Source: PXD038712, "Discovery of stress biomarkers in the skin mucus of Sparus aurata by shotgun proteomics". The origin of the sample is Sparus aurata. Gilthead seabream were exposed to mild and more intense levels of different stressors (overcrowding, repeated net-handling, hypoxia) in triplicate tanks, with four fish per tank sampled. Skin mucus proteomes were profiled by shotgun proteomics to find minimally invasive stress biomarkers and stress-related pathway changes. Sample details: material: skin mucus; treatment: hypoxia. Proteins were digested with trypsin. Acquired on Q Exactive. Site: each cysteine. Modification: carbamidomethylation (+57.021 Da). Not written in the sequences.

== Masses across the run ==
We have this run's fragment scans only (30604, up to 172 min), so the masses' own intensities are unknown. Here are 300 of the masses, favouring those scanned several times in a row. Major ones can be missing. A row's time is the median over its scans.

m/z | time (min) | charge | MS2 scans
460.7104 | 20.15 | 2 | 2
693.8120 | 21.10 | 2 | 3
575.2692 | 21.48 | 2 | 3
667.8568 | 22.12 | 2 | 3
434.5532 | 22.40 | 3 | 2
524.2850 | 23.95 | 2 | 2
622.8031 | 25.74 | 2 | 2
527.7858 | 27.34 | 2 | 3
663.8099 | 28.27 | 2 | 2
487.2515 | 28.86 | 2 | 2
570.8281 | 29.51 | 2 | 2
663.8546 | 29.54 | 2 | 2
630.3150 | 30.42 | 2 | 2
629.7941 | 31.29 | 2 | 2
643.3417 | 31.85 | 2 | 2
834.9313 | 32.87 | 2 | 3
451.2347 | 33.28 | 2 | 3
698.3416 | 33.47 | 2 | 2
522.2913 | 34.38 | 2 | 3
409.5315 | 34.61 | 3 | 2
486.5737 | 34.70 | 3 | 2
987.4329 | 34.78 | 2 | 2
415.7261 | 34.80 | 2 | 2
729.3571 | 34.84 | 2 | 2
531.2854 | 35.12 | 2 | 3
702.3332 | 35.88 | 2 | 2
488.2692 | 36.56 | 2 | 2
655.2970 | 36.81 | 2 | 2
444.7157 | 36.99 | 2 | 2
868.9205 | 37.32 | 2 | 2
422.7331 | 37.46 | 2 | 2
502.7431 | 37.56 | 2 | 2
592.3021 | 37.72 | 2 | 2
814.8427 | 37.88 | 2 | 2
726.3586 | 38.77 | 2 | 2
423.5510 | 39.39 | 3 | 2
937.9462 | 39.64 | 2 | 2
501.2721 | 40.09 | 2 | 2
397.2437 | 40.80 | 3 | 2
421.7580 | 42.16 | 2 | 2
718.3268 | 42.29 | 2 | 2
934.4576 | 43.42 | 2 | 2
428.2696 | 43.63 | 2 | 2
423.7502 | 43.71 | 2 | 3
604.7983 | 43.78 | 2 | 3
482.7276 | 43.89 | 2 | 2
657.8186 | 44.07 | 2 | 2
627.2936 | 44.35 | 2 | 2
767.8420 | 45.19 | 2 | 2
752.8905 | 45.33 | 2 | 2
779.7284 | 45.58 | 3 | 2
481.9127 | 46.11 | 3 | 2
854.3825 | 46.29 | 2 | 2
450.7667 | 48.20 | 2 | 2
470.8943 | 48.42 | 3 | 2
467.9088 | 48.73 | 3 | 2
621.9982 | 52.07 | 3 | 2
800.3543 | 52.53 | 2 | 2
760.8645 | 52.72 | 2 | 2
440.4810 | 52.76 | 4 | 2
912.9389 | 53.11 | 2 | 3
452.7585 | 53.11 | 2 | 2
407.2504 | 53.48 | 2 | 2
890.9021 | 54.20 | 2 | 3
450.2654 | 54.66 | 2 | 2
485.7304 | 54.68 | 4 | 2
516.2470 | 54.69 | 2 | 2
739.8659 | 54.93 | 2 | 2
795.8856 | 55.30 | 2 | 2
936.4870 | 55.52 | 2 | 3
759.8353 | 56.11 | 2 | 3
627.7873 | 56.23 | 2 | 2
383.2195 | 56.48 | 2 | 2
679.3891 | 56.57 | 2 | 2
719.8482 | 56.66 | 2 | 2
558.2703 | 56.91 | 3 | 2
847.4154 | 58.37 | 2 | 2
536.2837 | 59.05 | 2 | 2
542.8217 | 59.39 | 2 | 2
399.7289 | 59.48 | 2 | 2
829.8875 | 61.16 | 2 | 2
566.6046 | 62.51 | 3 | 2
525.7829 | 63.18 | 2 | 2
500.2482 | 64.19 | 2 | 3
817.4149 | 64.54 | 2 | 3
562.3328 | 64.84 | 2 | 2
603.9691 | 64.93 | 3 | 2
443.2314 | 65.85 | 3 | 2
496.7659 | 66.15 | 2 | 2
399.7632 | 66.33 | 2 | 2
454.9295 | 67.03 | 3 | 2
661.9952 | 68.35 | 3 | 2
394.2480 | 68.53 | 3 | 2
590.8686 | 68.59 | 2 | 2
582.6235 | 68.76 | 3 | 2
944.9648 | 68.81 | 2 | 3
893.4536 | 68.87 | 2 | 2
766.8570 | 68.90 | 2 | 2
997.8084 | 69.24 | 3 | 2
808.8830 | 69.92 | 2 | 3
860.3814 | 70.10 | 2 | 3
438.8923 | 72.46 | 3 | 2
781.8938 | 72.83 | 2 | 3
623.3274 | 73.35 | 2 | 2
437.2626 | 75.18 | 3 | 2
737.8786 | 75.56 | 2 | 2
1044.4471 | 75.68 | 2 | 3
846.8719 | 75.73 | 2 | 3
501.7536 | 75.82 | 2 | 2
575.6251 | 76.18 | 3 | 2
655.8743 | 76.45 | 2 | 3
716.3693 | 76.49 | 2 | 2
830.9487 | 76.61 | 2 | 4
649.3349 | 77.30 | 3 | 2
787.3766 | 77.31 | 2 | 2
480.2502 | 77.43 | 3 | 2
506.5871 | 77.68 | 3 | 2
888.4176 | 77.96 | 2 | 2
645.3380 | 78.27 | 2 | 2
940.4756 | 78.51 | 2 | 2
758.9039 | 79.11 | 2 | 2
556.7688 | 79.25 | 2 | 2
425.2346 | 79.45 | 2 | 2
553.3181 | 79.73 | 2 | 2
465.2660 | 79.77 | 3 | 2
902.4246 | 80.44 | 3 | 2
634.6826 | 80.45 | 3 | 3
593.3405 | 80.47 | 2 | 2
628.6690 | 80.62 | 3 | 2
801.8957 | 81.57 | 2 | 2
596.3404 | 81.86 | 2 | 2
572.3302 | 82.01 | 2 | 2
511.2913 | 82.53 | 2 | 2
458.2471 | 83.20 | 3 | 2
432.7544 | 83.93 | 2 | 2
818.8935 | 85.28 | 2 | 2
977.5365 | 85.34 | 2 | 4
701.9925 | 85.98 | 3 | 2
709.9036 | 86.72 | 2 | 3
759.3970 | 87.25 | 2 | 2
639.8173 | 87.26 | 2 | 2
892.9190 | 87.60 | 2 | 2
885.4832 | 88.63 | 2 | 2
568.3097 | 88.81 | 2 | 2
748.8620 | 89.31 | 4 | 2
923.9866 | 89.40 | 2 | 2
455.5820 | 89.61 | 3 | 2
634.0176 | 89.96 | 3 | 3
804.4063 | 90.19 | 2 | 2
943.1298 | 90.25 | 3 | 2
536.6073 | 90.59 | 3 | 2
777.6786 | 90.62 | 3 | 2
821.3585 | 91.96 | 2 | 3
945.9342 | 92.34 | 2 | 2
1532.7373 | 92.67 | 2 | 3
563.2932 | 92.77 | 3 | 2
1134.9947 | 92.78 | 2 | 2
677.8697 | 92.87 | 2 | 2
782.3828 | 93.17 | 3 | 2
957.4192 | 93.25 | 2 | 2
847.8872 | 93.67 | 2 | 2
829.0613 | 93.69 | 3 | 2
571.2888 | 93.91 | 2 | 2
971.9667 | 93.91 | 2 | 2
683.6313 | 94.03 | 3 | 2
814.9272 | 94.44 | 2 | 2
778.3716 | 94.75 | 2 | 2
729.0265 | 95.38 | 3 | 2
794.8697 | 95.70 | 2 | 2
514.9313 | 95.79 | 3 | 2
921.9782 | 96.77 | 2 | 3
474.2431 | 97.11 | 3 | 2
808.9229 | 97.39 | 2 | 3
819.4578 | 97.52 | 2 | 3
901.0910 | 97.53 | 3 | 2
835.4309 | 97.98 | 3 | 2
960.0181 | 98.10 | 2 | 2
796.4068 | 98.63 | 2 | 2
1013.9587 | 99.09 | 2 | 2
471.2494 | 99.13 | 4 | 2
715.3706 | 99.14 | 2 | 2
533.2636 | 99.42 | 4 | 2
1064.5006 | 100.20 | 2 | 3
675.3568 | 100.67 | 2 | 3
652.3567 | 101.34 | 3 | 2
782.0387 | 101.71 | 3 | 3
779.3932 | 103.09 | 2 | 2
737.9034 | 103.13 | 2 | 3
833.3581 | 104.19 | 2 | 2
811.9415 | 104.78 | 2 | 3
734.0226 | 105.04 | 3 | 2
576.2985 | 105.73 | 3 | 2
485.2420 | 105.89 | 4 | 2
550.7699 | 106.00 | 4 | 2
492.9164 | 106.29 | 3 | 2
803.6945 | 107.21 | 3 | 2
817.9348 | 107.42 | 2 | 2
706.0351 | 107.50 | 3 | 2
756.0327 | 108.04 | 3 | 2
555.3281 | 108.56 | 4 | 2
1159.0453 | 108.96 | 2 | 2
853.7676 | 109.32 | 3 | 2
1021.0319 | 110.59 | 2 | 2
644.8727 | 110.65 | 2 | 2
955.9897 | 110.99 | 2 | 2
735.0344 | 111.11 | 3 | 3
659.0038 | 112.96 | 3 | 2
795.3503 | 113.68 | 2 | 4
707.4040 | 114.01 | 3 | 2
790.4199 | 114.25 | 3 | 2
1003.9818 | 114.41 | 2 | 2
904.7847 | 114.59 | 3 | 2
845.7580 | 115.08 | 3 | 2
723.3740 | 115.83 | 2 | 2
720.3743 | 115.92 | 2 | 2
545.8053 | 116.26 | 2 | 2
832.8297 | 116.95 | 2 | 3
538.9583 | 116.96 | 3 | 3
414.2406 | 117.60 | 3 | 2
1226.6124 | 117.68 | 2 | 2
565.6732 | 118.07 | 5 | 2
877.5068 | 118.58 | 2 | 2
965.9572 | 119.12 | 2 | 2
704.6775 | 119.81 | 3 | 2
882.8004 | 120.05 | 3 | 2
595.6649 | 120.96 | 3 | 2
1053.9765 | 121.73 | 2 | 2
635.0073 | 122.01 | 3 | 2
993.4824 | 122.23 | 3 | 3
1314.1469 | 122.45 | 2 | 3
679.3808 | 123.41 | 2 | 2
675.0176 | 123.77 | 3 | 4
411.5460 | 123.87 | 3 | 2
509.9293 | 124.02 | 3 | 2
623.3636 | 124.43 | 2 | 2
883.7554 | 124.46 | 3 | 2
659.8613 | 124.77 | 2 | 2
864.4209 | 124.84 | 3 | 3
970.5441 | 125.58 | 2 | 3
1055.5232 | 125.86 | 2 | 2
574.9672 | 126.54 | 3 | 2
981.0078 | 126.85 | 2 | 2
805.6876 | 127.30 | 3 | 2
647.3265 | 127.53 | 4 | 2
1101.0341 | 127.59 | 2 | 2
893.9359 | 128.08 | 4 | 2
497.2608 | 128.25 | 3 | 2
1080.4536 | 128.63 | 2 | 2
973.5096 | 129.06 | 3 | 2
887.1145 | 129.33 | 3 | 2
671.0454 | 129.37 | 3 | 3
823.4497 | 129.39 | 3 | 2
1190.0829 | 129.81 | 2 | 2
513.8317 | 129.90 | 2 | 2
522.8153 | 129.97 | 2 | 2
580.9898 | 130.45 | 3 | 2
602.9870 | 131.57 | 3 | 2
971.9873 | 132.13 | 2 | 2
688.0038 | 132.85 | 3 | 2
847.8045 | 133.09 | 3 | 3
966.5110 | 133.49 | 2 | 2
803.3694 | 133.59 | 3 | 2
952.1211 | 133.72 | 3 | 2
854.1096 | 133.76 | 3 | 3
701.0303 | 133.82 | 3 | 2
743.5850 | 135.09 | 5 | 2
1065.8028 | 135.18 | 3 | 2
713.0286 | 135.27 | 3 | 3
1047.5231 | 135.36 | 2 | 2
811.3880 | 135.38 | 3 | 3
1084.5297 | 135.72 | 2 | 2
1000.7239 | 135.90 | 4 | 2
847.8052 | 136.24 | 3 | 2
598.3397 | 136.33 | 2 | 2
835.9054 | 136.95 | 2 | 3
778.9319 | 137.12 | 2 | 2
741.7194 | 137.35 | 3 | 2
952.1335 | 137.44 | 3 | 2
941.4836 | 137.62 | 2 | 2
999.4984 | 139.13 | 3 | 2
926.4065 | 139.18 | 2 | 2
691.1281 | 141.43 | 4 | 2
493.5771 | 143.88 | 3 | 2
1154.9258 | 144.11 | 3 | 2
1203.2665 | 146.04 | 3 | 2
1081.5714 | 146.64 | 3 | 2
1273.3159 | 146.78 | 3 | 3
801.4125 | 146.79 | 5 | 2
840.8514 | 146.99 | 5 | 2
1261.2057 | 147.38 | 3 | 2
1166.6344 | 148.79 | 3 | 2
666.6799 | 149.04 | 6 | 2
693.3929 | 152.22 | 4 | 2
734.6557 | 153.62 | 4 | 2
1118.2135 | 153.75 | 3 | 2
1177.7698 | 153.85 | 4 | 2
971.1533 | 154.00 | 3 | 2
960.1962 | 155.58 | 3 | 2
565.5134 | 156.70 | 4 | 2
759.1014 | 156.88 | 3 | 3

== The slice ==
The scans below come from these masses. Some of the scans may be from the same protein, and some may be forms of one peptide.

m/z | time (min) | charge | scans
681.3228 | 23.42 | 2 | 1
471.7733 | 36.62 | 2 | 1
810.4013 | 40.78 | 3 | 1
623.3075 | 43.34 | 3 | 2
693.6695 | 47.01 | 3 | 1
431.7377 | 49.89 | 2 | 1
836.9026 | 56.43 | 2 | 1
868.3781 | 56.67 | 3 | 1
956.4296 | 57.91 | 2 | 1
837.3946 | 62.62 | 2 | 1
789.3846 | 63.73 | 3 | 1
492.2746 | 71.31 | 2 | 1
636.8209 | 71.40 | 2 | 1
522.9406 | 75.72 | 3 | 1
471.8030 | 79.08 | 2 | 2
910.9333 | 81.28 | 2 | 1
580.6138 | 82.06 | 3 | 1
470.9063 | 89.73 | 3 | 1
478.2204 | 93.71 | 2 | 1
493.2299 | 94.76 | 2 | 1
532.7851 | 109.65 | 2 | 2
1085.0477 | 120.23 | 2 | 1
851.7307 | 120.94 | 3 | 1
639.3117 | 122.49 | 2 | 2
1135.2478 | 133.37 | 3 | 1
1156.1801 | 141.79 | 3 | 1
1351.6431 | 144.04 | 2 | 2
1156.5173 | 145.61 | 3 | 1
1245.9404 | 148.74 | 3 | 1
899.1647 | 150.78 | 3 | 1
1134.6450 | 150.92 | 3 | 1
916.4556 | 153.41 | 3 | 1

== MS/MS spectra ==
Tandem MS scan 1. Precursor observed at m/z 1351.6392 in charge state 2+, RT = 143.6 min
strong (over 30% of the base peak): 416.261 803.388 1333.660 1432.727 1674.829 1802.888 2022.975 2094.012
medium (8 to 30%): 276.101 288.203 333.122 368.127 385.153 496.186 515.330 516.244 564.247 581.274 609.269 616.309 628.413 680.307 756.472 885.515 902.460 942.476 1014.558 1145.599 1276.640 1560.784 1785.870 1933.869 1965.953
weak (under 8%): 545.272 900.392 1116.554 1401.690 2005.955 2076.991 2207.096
Peak identities:
y2 288.20
y3 416.26
y4 515.33
y5 628.41
y6 756.47
y7 885.52
y8 1014.56
y9 1145.60
y10 1276.64
y11 1333.66
y12 1432.73
y13 1560.78
y14 1674.83
y15 1802.89
y16 1965.95
y17 2022.98
y18 2094.01
y19 2207.10
b3 368.13
b4 496.19
b5 609.27
b6 680.31
b8 900.39
y15-NH3 1785.87
y17-NH3 2005.96
y18-NH3 2076.99
b5-CH4SO 545.27
b6-CH4SO 616.31
a5 581.27
int M[Oxidation]Q 276.10
int GM[Oxidation]Q 333.12
Top hit: YGM[Oxidation]QLAGYQNQVGMMEEQLVQLR
Conf.: secure, 99%
Protein: Keratin, type I cytoskeletal 13-like (LOC115575999, A0A671WEC4) (or a close relative)

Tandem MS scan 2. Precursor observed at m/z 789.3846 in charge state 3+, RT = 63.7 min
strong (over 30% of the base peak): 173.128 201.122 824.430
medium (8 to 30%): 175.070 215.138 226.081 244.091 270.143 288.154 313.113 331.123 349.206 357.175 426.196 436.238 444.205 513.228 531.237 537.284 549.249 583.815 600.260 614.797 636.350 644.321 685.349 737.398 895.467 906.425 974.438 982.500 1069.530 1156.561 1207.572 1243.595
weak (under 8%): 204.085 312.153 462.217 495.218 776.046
Peak identities:
y3 349.21
y4 436.24
y5 537.28
y6 636.35
y7 737.40
y8 824.43
y9 895.47
y10 982.50
y11 1069.53
y12 1156.56
y13 1243.60
b2 201.12
b3 288.15
b5 462.22
b6 549.25
b3-H2O 270.14
b4-H2O 357.18
b5-H2O 444.21
b6-H2O 531.24
b7-H2O 644.32
a2 173.13
int SS 175.07
Top hit: SISSSSLSSSSLSSSSASTVTSTTK
Conf.: secure, 99%
Protein: Keratin, type I cytoskeletal 13-like (LOC115575999, A0A671WEC4) (or a close relative)

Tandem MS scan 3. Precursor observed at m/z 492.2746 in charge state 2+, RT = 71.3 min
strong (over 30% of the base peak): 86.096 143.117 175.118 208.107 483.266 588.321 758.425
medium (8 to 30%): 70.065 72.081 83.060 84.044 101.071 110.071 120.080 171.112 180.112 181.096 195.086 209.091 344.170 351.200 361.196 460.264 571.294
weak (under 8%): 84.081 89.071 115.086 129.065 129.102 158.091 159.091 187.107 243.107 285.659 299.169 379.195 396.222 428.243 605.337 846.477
Peak identities:
y1 175.12
y2 361.20
y3 460.26
y4 588.32
y6 758.43
y7++ 428.24
b4 396.22
y1-NH3 158.09
y2-NH3 344.17
y4-NH3 571.29
b2-H2O 208.11
b2-NH3 209.09
b4-NH3 379.20
b6-H2O 605.34
a1 101.07
parent-H2O++ 483.27
int GL-CO 143.12
int GL 171.11
int GLQ 299.17
immonium P 70.07
immonium V 72.08
immonium Q-NH3 84.04
immonium L/I 86.10
immonium W 159.09
Top hit: QPGLQVWR
Conf.: secure, 99%
Protein: Scinderin like b (scinlb, A0A671XSP4)

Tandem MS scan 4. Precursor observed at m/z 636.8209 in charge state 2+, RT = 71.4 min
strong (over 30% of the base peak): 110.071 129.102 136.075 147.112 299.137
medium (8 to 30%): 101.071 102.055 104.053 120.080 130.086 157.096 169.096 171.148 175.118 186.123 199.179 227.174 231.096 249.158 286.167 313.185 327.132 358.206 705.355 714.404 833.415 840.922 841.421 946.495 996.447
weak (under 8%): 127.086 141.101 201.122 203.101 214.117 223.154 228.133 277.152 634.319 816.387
Peak identities:
y1 147.11
y5 634.32
y6 705.36
y7 833.42
y8 946.50
b2 327.13
y1-H2O 129.10
y1-NH3 130.09
y7-NH3 816.39
a2 299.14
int IQA 313.19
immonium Q 101.07
immonium E 102.06
immonium M 104.05
immonium Y 136.08
Top hit: YYIQAMQEVK
Conf.: secure, 99%
Protein: sn-1-specific diacylglycerol lipase ABHD11 (ABHD11, A0A671X5T7)

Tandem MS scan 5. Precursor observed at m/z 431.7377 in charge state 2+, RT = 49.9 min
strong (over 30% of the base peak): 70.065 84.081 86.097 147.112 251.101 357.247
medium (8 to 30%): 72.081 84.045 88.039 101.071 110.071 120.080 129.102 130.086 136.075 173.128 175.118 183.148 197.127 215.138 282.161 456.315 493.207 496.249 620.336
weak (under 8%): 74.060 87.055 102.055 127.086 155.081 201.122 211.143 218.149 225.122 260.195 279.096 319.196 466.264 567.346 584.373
Peak identities:
y1 147.11
y2 218.15
y3 319.20
y4 466.26
y5++ 282.16
y6 620.34
y1-H2O 129.10
y1-NH3 130.09
y2-NH3 201.12
b2-H2O 225.12
a1 102.06
a2 215.14
int GP-CO 127.09
int GP 155.08
immonium P 70.07
immonium T 74.06
immonium E-H2O 84.05
immonium K-NH3 84.08
immonium L/I 86.10
immonium F 120.08
Top hit: ELGPFTAK
Conf.: secure, 98%
Protein: Calpain 1, (mu/I) large subunit b (A0A671V3P2)

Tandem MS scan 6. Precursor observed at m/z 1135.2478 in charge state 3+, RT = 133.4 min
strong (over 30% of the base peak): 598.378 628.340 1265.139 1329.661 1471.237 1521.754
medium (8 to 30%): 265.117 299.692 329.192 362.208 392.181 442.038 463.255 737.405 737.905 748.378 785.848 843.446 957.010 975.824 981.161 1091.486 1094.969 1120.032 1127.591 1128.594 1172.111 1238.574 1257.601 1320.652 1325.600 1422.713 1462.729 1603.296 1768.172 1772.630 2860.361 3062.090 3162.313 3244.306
Peak identities:
y3 329.19
y5 598.38
y5++ 299.69
y14++ 737.41
y16++ 843.45
y18++ 957.01
y21++ 1128.59
y22++ 1172.11
y24++ 1265.14
y25++ 1329.66
y27++ 1422.71
y28++ 1471.24
y29++ 1521.75
y30++ 1603.30
b3 362.21
b4 463.26
y25-H2O++ 1320.65
y28-NH3++ 1462.73
int YT 265.12
y14++ isotope 737.91
Top hit: VVYTPSVEGESTELNLPDTATSVTLSDLRPGR
Conf.: probable, 90%
Protein: Fibronectin (FN1, A0A671V8G0)

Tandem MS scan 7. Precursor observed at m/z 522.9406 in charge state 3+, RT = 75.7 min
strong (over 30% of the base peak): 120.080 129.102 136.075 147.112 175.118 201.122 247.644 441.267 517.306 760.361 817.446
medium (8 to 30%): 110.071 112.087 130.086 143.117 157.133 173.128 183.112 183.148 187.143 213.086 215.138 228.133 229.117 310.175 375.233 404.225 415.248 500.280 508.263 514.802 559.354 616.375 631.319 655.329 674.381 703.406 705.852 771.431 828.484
Peak identities:
y1 175.12
y3++ 247.64
y6++ 404.23
y10++ 655.33
b4 500.28
b5 631.32
b6 760.36
immonium R-NH3 112.09
immonium Y 136.08
Top hit: TRLEMEIAEYRR
Conf.: secure, 99%
Protein: Keratin, type I cytoskeletal 13-like (LOC115575999, A0A671WEC4) (or a close relative)

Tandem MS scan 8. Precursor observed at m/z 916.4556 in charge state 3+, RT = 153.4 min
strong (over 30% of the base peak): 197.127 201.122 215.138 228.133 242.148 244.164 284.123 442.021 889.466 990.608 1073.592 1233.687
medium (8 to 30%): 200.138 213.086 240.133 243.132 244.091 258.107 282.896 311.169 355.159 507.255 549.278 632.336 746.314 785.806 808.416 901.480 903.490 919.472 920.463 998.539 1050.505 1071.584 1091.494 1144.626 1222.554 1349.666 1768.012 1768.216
Peak identities:
y5 632.34
y8 889.47
y10 1073.59
y11 1144.63
b7 746.31
Top hit: TDICQGALGDCWLLAAIGSLTLNER
Conf.: uncertain, 60%
Protein: Calpain 1, (mu/I) large subunit b (A0A671V3P2), if the peptide is right

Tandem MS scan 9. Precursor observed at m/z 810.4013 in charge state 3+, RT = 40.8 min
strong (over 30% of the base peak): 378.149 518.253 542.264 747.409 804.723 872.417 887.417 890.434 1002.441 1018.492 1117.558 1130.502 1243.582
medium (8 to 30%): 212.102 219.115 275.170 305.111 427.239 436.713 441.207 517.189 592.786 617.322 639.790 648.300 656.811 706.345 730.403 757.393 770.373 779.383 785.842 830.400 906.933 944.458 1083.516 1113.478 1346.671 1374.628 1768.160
Peak identities:
y4 518.25
y5 617.32
y6 730.40
y7 890.43
y9 1018.49
y10 1117.56
y12 1346.67
y14++ 779.38
y17++ 944.46
b4 427.24
b5 542.26
b7 757.39
b8 872.42
b8++ 436.71
b10 1083.52
b11++ 592.79
b12++ 656.81
b13++ 706.35
b15++ 770.37
b17++ 906.93
b12-NH3++ 648.30
parent-NH3+++ 804.72
int PN 212.10
int PNTQ 441.21
Top hit: RAAQN[Deamidated]SKDPNTQVGACIVNQEK
Conf.: secure, 98%
Protein: Deoxycytidylate deaminase (LOC115581070, A0A671W2G8)

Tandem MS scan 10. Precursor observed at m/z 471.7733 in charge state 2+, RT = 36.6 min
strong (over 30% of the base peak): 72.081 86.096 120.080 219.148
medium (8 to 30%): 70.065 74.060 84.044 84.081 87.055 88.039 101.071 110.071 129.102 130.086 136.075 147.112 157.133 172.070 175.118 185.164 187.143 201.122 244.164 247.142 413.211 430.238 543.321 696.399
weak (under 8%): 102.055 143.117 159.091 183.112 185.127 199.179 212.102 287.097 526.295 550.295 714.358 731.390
Peak identities:
y1 147.11
y3 413.21
y4 526.30
y6 696.40
b2 247.14
y1-H2O 129.10
y1-NH3 130.09
a2 219.15
immonium V 72.08
immonium E-H2O 84.04
immonium K-NH3 84.08
immonium L/I 86.10
immonium E 102.06
immonium H 110.07
immonium F 120.08
Top hit: FVAVLHEK
Conf.: secure, 99%
Protein: Receptor expression-enhancing protein (zgc:101744, A0A671VCX6)

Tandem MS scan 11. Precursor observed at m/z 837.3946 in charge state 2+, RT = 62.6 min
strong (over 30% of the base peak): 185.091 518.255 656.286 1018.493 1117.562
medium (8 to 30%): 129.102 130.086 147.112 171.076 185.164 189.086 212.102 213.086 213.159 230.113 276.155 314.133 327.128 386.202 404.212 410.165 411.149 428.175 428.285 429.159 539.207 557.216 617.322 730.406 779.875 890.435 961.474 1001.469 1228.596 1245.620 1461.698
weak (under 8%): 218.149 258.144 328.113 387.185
Relative to scan 9, this peptide measures about 755.41 Da lighter. Recurring here: scan 9's y4, y5, y6, y7, y9 and y10. Shifted by that mass: that scan's b10 to 328.11 (b3 here).
Peak identities:
y1 147.11
y2 276.16
y3 404.21
y4 518.26
y5 617.32
y6 730.41
y7 890.44
y8 961.47
y9 1018.49
y10 1117.56
y11 1245.62
y13 1461.70
y14++ 779.88
b2 213.09
b3 328.11
b4 429.16
b5 557.22
b6 656.29
y1-H2O 129.10
y1-NH3 130.09
y2-H2O 258.14
y3-H2O 386.20
y3-NH3 387.19
y9-NH3 1001.47
y11-NH3 1228.60
b4-H2O 411.15
b5-H2O 539.21
a2 185.09
int IV-CO 185.16
int TQ-H2O 212.10
int IV 213.16
int TQ 230.11
int PN[Deamidated]T 314.13
Top hit: DPN[Deamidated]TQVGACIVNQEK
Conf.: probable, 95%
Protein: Deoxycytidylate deaminase (LOC115581070, A0A671W2G8)

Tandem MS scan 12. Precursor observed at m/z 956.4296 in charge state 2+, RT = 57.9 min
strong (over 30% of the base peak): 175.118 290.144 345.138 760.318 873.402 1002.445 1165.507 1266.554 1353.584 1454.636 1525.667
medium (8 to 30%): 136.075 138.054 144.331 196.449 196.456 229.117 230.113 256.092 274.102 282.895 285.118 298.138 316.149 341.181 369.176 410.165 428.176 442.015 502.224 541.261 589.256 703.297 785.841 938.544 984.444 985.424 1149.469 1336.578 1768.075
Peak identities:
y1 175.12
y2 290.14
y4 502.22
y5 589.26
y6 703.30
y7 760.32
y8 873.40
y9 1002.45
y10 1165.51
y11 1266.55
y12 1353.58
y13 1454.64
y14 1525.67
b2 229.12
b3 316.15
y9-NH3 985.42
b3-H2O 298.14
b4-H2O 369.18
b6-H2O 541.26
int SAA 230.11
int DSA-H2O 256.09
int DSA 274.10
int DSAA 345.14
immonium Y 136.08
Top hit: IDSAATSTYEIGNSPDDR
Conf.: secure, 99%
Protein: Low molecular weight phosphotyrosine protein phosphatase (ACP1, A0A671XJT3)

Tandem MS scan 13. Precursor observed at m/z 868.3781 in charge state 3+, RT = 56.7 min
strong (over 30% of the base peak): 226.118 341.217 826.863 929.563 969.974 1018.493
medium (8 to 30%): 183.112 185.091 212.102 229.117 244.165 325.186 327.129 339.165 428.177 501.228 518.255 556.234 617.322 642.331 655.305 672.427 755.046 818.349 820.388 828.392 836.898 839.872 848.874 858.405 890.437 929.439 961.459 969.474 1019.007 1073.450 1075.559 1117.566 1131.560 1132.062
Peak identities:
y19++ 1073.45
b2 229.12
Top hit: IDSAATSTYEIGNSPDDRGQACM[Oxidation]K
Conf.: uncertain, 60%
Protein: Low molecular weight phosphotyrosine protein phosphatase (ACP1, A0A671XJT3), if the peptide is right

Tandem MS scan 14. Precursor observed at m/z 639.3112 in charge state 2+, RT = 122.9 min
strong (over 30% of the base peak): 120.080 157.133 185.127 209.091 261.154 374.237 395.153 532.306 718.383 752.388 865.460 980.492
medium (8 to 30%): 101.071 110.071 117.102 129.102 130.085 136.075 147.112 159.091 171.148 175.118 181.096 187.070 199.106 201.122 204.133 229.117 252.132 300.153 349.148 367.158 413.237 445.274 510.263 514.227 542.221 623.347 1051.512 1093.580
Peak identities:
y1 147.11
y2 204.13
y3 261.15
y4 374.24
y5 445.27
y6 532.31
y7 718.38
y10 1051.51
y1-H2O 129.10
y1-NH3 130.09
b2-H2O 209.09
b4-H2O 395.15
b5-H2O 542.22
a2 199.11
int AD 187.07
immonium F 120.08
immonium W 159.09
Top hit: EPADFWSALGGK
Conf.: secure, 99%
Protein: Scinderin like b (scinlb, A0A671XSP4)
Apparently also in the isolation window: LALDLEIATYR, charge 2, m/z 639.36; its peaks: y1 175.12, b2 185.13, b4 413.24, y4 510.26, y5 623.35, y6 752.39, y8 980.49, y9 1093.58

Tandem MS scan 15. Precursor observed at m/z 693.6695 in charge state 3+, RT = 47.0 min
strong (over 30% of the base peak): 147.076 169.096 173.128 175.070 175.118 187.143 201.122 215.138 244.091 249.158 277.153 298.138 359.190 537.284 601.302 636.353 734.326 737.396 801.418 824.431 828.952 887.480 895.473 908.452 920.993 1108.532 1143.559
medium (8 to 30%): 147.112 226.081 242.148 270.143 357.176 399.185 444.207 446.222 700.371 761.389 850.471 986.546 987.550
Relative to scan 2, this peptide measures about 287.15 Da lighter. Shared peaks include scan 2's y5, y6, y7, y8 and y9. Moved by the same mass: that scan's b5 to 175.07 (b2 here).
Peak identities:
y1 147.11
y5 537.28
y6 636.35
y7 737.40
y8 824.43
y9 895.47
b2 175.07
b3-H2O 244.09
b4-H2O 357.18
b5-H2O 444.21
a2 147.08
int ASTV 359.19
Top hit: SSSLSSSSLSSSSASTVTSTTK
Conf.: probable, 90%
Protein: Keratin, type I cytoskeletal 13-like (LOC115575999, A0A671WEC4) (or a close relative)

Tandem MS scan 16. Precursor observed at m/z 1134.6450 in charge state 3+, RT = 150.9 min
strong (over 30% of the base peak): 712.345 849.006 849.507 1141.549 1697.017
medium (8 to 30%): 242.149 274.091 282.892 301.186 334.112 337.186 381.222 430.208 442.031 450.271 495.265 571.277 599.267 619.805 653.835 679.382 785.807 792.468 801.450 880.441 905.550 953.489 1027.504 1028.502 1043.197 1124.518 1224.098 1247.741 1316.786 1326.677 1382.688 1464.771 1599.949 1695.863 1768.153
Peak identities:
y3 381.22
y4 495.27
y6 679.38
y7 792.47
y8 905.55
y11 1247.74
y15 1599.95
y16++ 849.01
b2 242.15
b9 953.49
b13 1382.69
int PPAA 337.19
int PAFN 430.21
int PPAAI 450.27
int PPSSTE 599.27
y16++ isotope 849.51
Top hit: LQPPSSTELPAFNPILPPAAITQILLLANPHK
Conf.: probable, 90%
Protein: Golgi-associated, gamma adaptin ear containing, ARF binding protein 1 (GGA1, A0A671XJN3)

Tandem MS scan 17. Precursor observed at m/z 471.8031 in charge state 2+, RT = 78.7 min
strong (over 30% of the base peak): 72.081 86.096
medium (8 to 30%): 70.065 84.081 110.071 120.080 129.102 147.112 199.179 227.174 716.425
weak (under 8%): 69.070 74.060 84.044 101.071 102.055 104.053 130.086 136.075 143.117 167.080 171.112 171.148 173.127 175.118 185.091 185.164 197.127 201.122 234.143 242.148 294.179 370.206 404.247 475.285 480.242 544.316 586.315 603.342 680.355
Peak identities:
y1 147.11
y2 234.14
y4 404.25
y5 475.29
y6 603.34
y7 716.43
b2 227.17
y1-H2O 129.10
y1-NH3 130.09
y6-NH3 586.32
a2 199.18
int GI-CO 143.12
int GI 171.11
int IS-CO 173.13
int IS 201.12
int IQ 242.15
int IQAG 370.21
immonium Q-NH3 84.04
immonium K-NH3 84.08
immonium L/I 86.10
immonium Q 101.07
Top hit: LIIQAGISK
Conf.: secure, 99%
Protein: Deoxycytidylate deaminase (LOC115581070, A0A671W2G8)

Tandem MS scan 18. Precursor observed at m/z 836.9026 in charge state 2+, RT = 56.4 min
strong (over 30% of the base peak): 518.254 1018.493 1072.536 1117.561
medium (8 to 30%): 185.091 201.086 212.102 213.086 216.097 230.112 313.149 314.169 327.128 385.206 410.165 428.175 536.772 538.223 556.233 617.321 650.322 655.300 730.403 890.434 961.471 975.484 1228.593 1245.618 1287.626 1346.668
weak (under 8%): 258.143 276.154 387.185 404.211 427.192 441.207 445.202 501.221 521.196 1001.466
Relative to scan 11, this peptide measures about 0.98 Da lighter. The peaks in common include scan 11's y4, y5, y6, y7, y8, y9, y10 and y11. Moved by the same mass: scan 11's b3 to 327.13, b4 to 428.18, b5 to 556.23, b6 to 655.30.
Peak identities:
y2 276.15
y3 404.21
y4 518.25
y5 617.32
y6 730.40
y7 890.43
y8 961.47
y9 1018.49
y10 1117.56
y11 1245.62
y12 1346.67
b2 213.09
b3 327.13
b4 428.18
b5 556.23
b6 655.30
y2-H2O 258.14
y3-NH3 387.19
y9-NH3 1001.47
y11-NH3 1228.59
b4-H2O 410.17
b5-H2O 538.22
a2 185.09
int PN 212.10
int NT 216.10
int TQ 230.11
int PNT 313.15
int PNTQ 441.21
Top hit: DPNTQVGACIVNQEK
Conf.: secure, 99%
Protein: Deoxycytidylate deaminase (LOC115581070, A0A671W2G8)

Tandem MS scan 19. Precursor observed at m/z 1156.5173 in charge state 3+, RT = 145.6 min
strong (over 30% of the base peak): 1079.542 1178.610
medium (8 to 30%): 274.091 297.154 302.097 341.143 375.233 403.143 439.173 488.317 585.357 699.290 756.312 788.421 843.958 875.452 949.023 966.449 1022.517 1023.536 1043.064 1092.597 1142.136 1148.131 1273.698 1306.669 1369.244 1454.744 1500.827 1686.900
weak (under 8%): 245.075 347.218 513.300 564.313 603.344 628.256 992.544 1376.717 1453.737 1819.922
Peak identities:
y3 375.23
y4 488.32
y5 603.34
y7 788.42
y8 875.45
y9 1022.52
y10 1079.54
y11 1178.61
y13 1306.67
y14 1453.74
b3 302.10
b4 403.14
b6 628.26
b7 699.29
b8 756.31
b10 966.45
int DE 245.08
int PQA 297.15
int PQAGPI 564.31
y14 isotope 1454.74
Top hit: N[Deamidated]GETPQAGPIGMDEDGEADEFGAVGFSGQDLSLR
Conf.: probable, 85%
Protein: Vacuolar protein sorting-associated protein VTA1 homolog (VTA1, A0A671TWW8)

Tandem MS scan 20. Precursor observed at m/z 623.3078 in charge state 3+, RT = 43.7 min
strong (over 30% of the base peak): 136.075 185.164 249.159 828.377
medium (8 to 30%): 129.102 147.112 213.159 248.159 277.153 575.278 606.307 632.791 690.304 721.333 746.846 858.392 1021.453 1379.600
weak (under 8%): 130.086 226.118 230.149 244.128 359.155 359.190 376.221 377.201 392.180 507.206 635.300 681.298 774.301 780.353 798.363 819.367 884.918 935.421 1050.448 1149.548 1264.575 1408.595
Peak identities:
y1 147.11
y2 248.16
y3 377.20
y5 606.31
y6 721.33
y7 858.39
y8 1021.45
y9 1149.55
y9++ 575.28
y10 1264.58
y10++ 632.79
y11 1379.60
y11++ 690.30
y12++ 746.85
y13++ 828.38
y14++ 884.92
b2 213.16
b3 376.22
y1-H2O 129.10
y1-NH3 130.09
y2-H2O 230.15
y3-H2O 359.19
y4-H2O++ 244.13
y11-H2O++ 681.30
y13-H2O++ 819.37
a2 185.16
int IY-CO 249.16
int IY 277.15
int DDK 359.16
int YLD 392.18
int YLDD 507.21
immonium Y 136.08
Top hit: VIYLDDKYHDTQETK
Conf.: secure, 99%
Protein: Deoxycytidylate deaminase (LOC115581070, A0A671W2G8)

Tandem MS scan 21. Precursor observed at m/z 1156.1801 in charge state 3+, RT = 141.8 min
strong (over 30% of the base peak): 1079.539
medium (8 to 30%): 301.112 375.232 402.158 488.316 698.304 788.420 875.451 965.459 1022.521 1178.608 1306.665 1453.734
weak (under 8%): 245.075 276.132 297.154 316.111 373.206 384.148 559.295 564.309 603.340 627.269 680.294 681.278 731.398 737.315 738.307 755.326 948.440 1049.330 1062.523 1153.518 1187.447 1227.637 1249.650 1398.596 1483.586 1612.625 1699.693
Against scan 19, the neutral mass is about 1.01 Da lighter. Recurring here: scan 19's y5, y7, y8, y9, y10, y11, y13 and y14. Moved by the same mass: scan 19's b10 to 965.46.
Peak identities:
y3 375.23
y4 488.32
y5 603.34
y6 731.40
y7 788.42
y8 875.45
y9 1022.52
y10 1079.54
y11 1178.61
y12 1249.65
y13 1306.67
y14 1453.73
b3 301.11
b4 402.16
b6 627.27
b7 698.30
b8 755.33
b10 965.46
b12 1153.52
b4-H2O 384.15
b7-H2O 680.29
b7-NH3 681.28
b8-H2O 737.32
b10-NH3 948.44
int DE 245.08
int FGA 276.13
int PQA 297.15
int EAD 316.11
int PQAGPI 564.31
Top hit: NGETPQAGPIGMDEDGEADEFGAVGFSGQDLSLR
Conf.: secure, 99%
Protein: Vacuolar protein sorting-associated protein VTA1 homolog (VTA1, A0A671TWW8)

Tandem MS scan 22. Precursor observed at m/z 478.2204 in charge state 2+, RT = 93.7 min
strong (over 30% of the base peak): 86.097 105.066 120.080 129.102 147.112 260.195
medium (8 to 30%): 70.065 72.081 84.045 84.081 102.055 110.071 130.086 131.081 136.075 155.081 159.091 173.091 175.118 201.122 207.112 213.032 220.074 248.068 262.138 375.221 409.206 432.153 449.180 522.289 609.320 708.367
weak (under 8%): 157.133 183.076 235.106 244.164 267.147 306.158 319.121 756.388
Peak identities:
y1 147.11
y2 260.20
y3 375.22
y4 522.29
y5 708.37
b2 248.07
y1-H2O 129.10
y1-NH3 130.09
a2 220.07
int WFD 449.18
immonium K-NH3 84.08
immonium L/I 86.10
immonium F 120.08
immonium W 159.09
Top hit: SCWFDIK
Conf.: probable, 90%

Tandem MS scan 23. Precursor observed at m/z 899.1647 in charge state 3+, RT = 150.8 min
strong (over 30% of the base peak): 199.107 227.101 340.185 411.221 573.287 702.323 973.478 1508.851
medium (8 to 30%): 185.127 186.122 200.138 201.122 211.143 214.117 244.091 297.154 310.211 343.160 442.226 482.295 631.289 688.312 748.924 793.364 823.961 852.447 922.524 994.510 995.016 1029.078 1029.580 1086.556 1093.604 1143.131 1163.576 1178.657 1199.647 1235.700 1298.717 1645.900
Peak identities:
y4 573.29
y5 688.31
y8 973.48
y9 1086.56
y10 1199.65
y11 1298.72
y13 1508.85
y14 1645.90
y16++ 922.52
y18++ 1029.08
y19++ 1093.60
y20++ 1143.13
y21++ 1178.66
b2 227.10
b3 340.19
b4 411.22
b8 852.45
b14++ 748.92
a2 199.11
int LA 185.13
int NV-CO 186.12
int LS 201.12
int PL 211.14
int NV 214.12
int EN 244.09
int PLV 310.21
int VEN 343.16
int VENV 442.23
y18++ isotope 1029.58
Top hit: PELAVENVVVHPLVLLSVVDHFNR
Conf.: probable, 90%
Protein: 26S proteasome non-ATPase regulatory subunit 7 (PSMD7, A0A671Y590)

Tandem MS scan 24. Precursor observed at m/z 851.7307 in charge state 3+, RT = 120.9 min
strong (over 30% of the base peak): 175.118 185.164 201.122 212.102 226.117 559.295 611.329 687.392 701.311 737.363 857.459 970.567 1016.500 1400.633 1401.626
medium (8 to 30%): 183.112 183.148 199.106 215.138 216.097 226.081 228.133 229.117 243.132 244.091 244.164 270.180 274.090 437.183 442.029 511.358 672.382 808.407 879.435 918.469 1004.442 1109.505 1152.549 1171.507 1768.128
Peak identities:
y1 175.12
y4 559.30
y5 672.38
y7 857.46
y12 1401.63
y12++ 701.31
b5 511.36
b10 1152.55
int GIG 228.13
int IVG 270.18
Top hit: KIVGIGYNCM[Oxidation]PN[Deamidated]GCDGQLPWTR
Conf.: favoured, 80%
Protein: Deoxycytidylate deaminase (LOC115581070, A0A671W2G8), if the peptide is right

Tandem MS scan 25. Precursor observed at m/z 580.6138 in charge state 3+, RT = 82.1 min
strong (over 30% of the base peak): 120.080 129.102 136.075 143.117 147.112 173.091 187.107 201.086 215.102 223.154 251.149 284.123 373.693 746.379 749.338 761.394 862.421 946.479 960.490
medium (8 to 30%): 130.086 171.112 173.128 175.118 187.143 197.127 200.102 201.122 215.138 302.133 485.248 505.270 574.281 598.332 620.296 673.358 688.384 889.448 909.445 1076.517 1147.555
Peak identities:
y1 147.11
y4 505.27
y5 620.30
y6 749.34
y7 862.42
y9 1076.52
y10 1147.56
y10++ 574.28
b2 171.11
y1-H2O 129.10
y1-NH3 130.09
a2 143.12
immonium Y 136.08
Top hit: VAQYMADVLEDSRDK
Conf.: secure, 99%
Protein: V-type proton ATPase subunit C (ATP6V1C1, A0A671V992)

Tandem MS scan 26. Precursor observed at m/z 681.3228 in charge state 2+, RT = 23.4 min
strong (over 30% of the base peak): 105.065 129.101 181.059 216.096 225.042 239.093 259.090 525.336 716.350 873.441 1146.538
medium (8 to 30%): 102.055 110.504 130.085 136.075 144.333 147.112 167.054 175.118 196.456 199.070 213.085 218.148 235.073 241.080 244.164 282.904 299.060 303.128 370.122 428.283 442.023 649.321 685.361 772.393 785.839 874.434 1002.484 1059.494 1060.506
Peak identities:
y1 147.11
y2 218.15
y4 428.28
y5 525.34
y6 685.36
y7 772.39
y8 873.44
y9 1002.48
y11 1146.54
b2 216.10
b3 303.13
y1-H2O 129.10
y1-NH3 130.09
b2-NH3 199.07
immonium E 102.06
Top hit: SQSGETSCPPLAK
Conf.: secure, 99%
Protein: D-glutamate cyclase (dglucy, A0A671TIA3)

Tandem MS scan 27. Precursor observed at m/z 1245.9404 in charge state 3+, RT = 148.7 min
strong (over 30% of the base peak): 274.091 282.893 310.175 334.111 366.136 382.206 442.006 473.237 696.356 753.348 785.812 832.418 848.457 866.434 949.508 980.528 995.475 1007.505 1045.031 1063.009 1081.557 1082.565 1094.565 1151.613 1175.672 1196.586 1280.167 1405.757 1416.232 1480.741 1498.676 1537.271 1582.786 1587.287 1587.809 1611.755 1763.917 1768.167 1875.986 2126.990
Peak identities:
y2 310.18
y3 473.24
y6 832.42
y7 995.48
y17++ 1063.01
b8 753.35
b9 866.43
b15 1498.68
b16 1611.76
int PGLN 382.21
Top hit: HLDSSAAAIIDSAMDIPGLNLSQQEYYPYVYYK
Conf.: probable, 90%
Protein: V-type proton ATPase subunit C (ATP6V1C1, A0A671V992)

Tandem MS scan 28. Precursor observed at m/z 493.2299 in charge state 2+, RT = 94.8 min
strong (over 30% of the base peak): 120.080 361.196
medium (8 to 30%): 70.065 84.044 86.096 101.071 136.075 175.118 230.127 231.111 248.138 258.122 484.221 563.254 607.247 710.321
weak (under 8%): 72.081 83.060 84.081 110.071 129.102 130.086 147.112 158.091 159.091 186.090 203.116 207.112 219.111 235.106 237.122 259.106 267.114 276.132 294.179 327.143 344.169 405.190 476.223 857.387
Peak identities:
y1 175.12
y2 361.20
y3 476.22
y4 563.25
y5 710.32
y6 857.39
b2 276.13
y1-NH3 158.09
y2-NH3 344.17
b2-H2O 258.12
b2-NH3 259.11
b3-H2O 405.19
b5-H2O 607.25
a1 101.07
a2 248.14
parent-H2O++ 484.22
int FS-CO 207.11
int FS 235.11
immonium Q-NH3 84.04
immonium F 120.08
immonium W 159.09
Top hit: QFFSDWR
Conf.: secure, 99%
Protein: Scinderin like b (scinlb, A0A671XSP4)

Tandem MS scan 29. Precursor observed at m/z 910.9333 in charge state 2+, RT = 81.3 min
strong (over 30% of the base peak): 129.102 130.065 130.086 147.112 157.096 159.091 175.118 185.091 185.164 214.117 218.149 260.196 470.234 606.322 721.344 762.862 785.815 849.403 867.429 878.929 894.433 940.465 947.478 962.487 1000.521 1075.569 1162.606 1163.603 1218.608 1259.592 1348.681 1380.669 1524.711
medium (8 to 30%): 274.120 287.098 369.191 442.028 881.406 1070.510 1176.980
Peak identities:
y1 147.11
y2 218.15
y8 881.41
b3 214.12
b10 940.47
y1-H2O 129.10
y1-NH3 130.09
parent-CH4SO++ 878.93
Top hit: GGVASGFQHVVTNDM[Oxidation]SAK
Conf.: uncertain, 60%
Protein: Scinderin like b (scinlb, A0A671XSP4), if the peptide is right

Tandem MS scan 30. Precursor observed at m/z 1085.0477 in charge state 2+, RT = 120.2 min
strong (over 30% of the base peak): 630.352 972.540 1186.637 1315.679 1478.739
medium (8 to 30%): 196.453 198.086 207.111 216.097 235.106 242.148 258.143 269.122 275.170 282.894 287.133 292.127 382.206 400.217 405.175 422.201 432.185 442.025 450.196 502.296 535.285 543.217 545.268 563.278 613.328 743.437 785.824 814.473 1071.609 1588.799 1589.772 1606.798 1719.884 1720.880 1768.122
Peak identities:
y2 275.17
y4 502.30
y5 630.35
y6 743.44
y7 814.47
y9 972.54
y10 1071.61
y11 1186.64
y12 1315.68
y13 1478.74
y14 1606.80
y15 1719.88
b2 235.11
b3 292.13
b5 450.20
b6 563.28
y2-NH3 258.14
y5-NH3 613.33
y14-H2O 1588.80
y14-NH3 1589.77
b5-H2O 432.19
b6-H2O 545.27
a2 207.11
a5 422.20
a6 535.29
int AGS-H2O 198.09
int AGS 216.10
int LQ 242.15
int AGSA 287.13
int SALQ 400.22
y15 isotope 1720.88
Top hit: YAGSALQYEDVGTAIQNLQK
Conf.: secure, 99%
Protein: Vacuolar protein sorting-associated protein VTA1 homolog (VTA1, A0A671TWW8)

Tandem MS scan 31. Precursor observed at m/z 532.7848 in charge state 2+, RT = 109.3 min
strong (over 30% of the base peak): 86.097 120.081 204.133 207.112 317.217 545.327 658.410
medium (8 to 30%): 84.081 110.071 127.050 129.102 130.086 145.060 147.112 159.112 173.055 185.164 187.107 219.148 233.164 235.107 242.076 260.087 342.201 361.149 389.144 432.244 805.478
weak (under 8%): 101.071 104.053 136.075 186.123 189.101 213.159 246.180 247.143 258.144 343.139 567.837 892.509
Peak identities:
y1 147.11
y2 204.13
y3 317.22
y4 432.24
y5 545.33
y6 658.41
y7 805.48
y8 892.51
b2 173.06
b3 260.09
y1-H2O 129.10
y1-NH3 130.09
y2-H2O 186.12
y2-NH3 187.11
b3-H2O 242.08
b4-H2O 389.14
a2 145.06
int SF-CO 207.11
int SF 235.11
int ILD 342.20
immonium K-NH3 84.08
immonium L/I 86.10
immonium F 120.08
Top hit: GDSFILDLGK
Conf.: secure, 99%
Protein: Scinderin like b (scinlb, A0A671XSP4)

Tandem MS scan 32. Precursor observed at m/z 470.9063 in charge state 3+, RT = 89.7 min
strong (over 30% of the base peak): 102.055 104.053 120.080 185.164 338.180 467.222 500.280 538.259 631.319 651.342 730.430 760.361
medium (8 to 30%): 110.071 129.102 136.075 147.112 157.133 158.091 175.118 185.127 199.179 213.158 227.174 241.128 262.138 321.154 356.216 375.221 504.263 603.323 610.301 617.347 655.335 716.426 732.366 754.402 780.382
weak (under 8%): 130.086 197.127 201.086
Relative to scan 7, this peptide measures about 156.10 Da lighter. Shared peaks include scan 7's b4, b5, b6 and y1.
Peak identities:
y1 175.12
y2 338.18
y3 467.22
y4 538.26
y5 651.34
y6 780.38
y10++ 655.34
b4 500.28
b5 631.32
b6 760.36
y1-NH3 158.09
y2-NH3 321.15
b2-NH3 241.13
a5 603.32
a6 732.37
int IA-CO 157.13
int IA 185.13
int AE 201.09
immonium E 102.06
immonium M 104.05
immonium Y 136.08
Top hit: TRLEMEIAEYR
Conf.: secure, 99%
Protein: Keratin, type I cytoskeletal 13-like (LOC115575999, A0A671WEC4) (or a close relative)

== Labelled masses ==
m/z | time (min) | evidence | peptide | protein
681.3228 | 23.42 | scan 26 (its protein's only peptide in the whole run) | SQSGETSCPPLAK | dglucy (rests on one peptide)
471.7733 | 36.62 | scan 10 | FVAVLHEK | Receptor expression-enhancing protein (A0A671VCX6)
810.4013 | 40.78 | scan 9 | RAAQN[Deamidated]SKDPNTQVGACIVNQEK | Deoxycytidylate deaminase (A0A671W2G8)
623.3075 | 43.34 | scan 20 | VIYLDDKYHDTQETK | Deoxycytidylate deaminase (A0A671W2G8)
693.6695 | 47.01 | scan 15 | SSSLSSSSLSSSSASTVTSTTK | Keratin, type I cytoskeletal 13-like (A0A671WEC4) (or a close relative)
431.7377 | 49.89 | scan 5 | ELGPFTAK | Calpain 1, (mu/I) large subunit b (A0A671V3P2)
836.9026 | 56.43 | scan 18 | DPNTQVGACIVNQEK | Deoxycytidylate deaminase (A0A671W2G8)
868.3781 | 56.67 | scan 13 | IDSAATSTYEIGNSPDDRGQACM[Oxidation]K (uncertain) | ACP1, if the peptide is right
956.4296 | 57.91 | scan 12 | IDSAATSTYEIGNSPDDR | ACP1
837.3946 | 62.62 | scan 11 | DPN[Deamidated]TQVGACIVNQEK | Deoxycytidylate deaminase (A0A671W2G8)
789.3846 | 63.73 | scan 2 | SISSSSLSSSSLSSSSASTVTSTTK | Keratin, type I cytoskeletal 13-like (A0A671WEC4) (or a close relative)
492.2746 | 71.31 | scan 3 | QPGLQVWR | scinlb
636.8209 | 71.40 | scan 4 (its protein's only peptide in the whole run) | YYIQAMQEVK | ABHD11 (rests on one peptide)
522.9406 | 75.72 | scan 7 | TRLEMEIAEYRR | Keratin, type I cytoskeletal 13-like (A0A671WEC4) (or a close relative)
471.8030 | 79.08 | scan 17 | LIIQAGISK | Deoxycytidylate deaminase (A0A671W2G8)
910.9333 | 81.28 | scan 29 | GGVASGFQHVVTNDM[Oxidation]SAK (uncertain) | scinlb, if the peptide is right
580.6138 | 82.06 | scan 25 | VAQYMADVLEDSRDK | ATP6V1C1
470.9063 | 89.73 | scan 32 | TRLEMEIAEYR | Keratin, type I cytoskeletal 13-like (A0A671WEC4) (or a close relative)
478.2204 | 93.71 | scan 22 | SCWFDIK | -
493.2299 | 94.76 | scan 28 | QFFSDWR | scinlb
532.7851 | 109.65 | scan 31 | GDSFILDLGK | scinlb
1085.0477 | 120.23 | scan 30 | YAGSALQYEDVGTAIQNLQK | VTA1
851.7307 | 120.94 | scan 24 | KIVGIGYNCM[Oxidation]PN[Deamidated]GCDGQLPWTR (uncertain) | Deoxycytidylate deaminase (A0A671W2G8), if the peptide is right
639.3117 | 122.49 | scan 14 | EPADFWSALGGK | scinlb
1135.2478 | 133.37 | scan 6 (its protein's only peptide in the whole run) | VVYTPSVEGESTELNLPDTATSVTLSDLRPGR | FN1 (rests on one peptide)
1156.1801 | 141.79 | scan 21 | NGETPQAGPIGMDEDGEADEFGAVGFSGQDLSLR | VTA1
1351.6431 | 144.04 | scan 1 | YGM[Oxidation]QLAGYQNQVGMMEEQLVQLR | Keratin, type I cytoskeletal 13-like (A0A671WEC4) (or a close relative)
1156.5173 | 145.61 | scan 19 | N[Deamidated]GETPQAGPIGMDEDGEADEFGAVGFSGQDLSLR | VTA1
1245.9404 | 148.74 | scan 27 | HLDSSAAAIIDSAMDIPGLNLSQQEYYPYVYYK | ATP6V1C1
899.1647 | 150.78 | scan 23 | PELAVENVVVHPLVLLSVVDHFNR | PSMD7
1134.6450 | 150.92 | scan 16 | LQPPSSTELPAFNPILPPAAITQILLLANPHK | GGA1
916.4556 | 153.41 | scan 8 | TDICQGALGDCWLLAAIGSLTLNER (uncertain) | Calpain 1, (mu/I) large subunit b (A0A671V3P2), if the peptide is right

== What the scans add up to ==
- Scans 1, 2, 7, 15 and 32: 5 peptides of Keratin, type I cytoskeletal 13-like (LOC115575999, A0A671WEC4). These scans cover residues 350-372, 390-401 and 410-434 of its 461 residues.
- Scans 3, 14, 28 and 31: 4 peptides of Scinderin like b (scinlb, A0A671XSP4). These scans cover residues 13-20, 168-177, 346-352 and 592-603 of its 731 residues. Scan 29 may belong here too.
- Scans 9, 11, 17, 18 and 20: 4 peptides of Deoxycytidylate deaminase (LOC115581070, A0A671W2G8). These scans cover residues 10-31 and 100-123 of its 141 residues. Scan 24 may belong here too.
- Scans 19, 21 and 30: 2 peptides of Vacuolar protein sorting-associated protein VTA1 homolog (VTA1, A0A671TWW8). These scans cover residues 151-184 and 293-312 of its 322 residues.
- Scans 25 and 27: 2 peptides of V-type proton ATPase subunit C (ATP6V1C1, A0A671V992). These scans cover residues 72-86 and 387-419 of its 429 residues.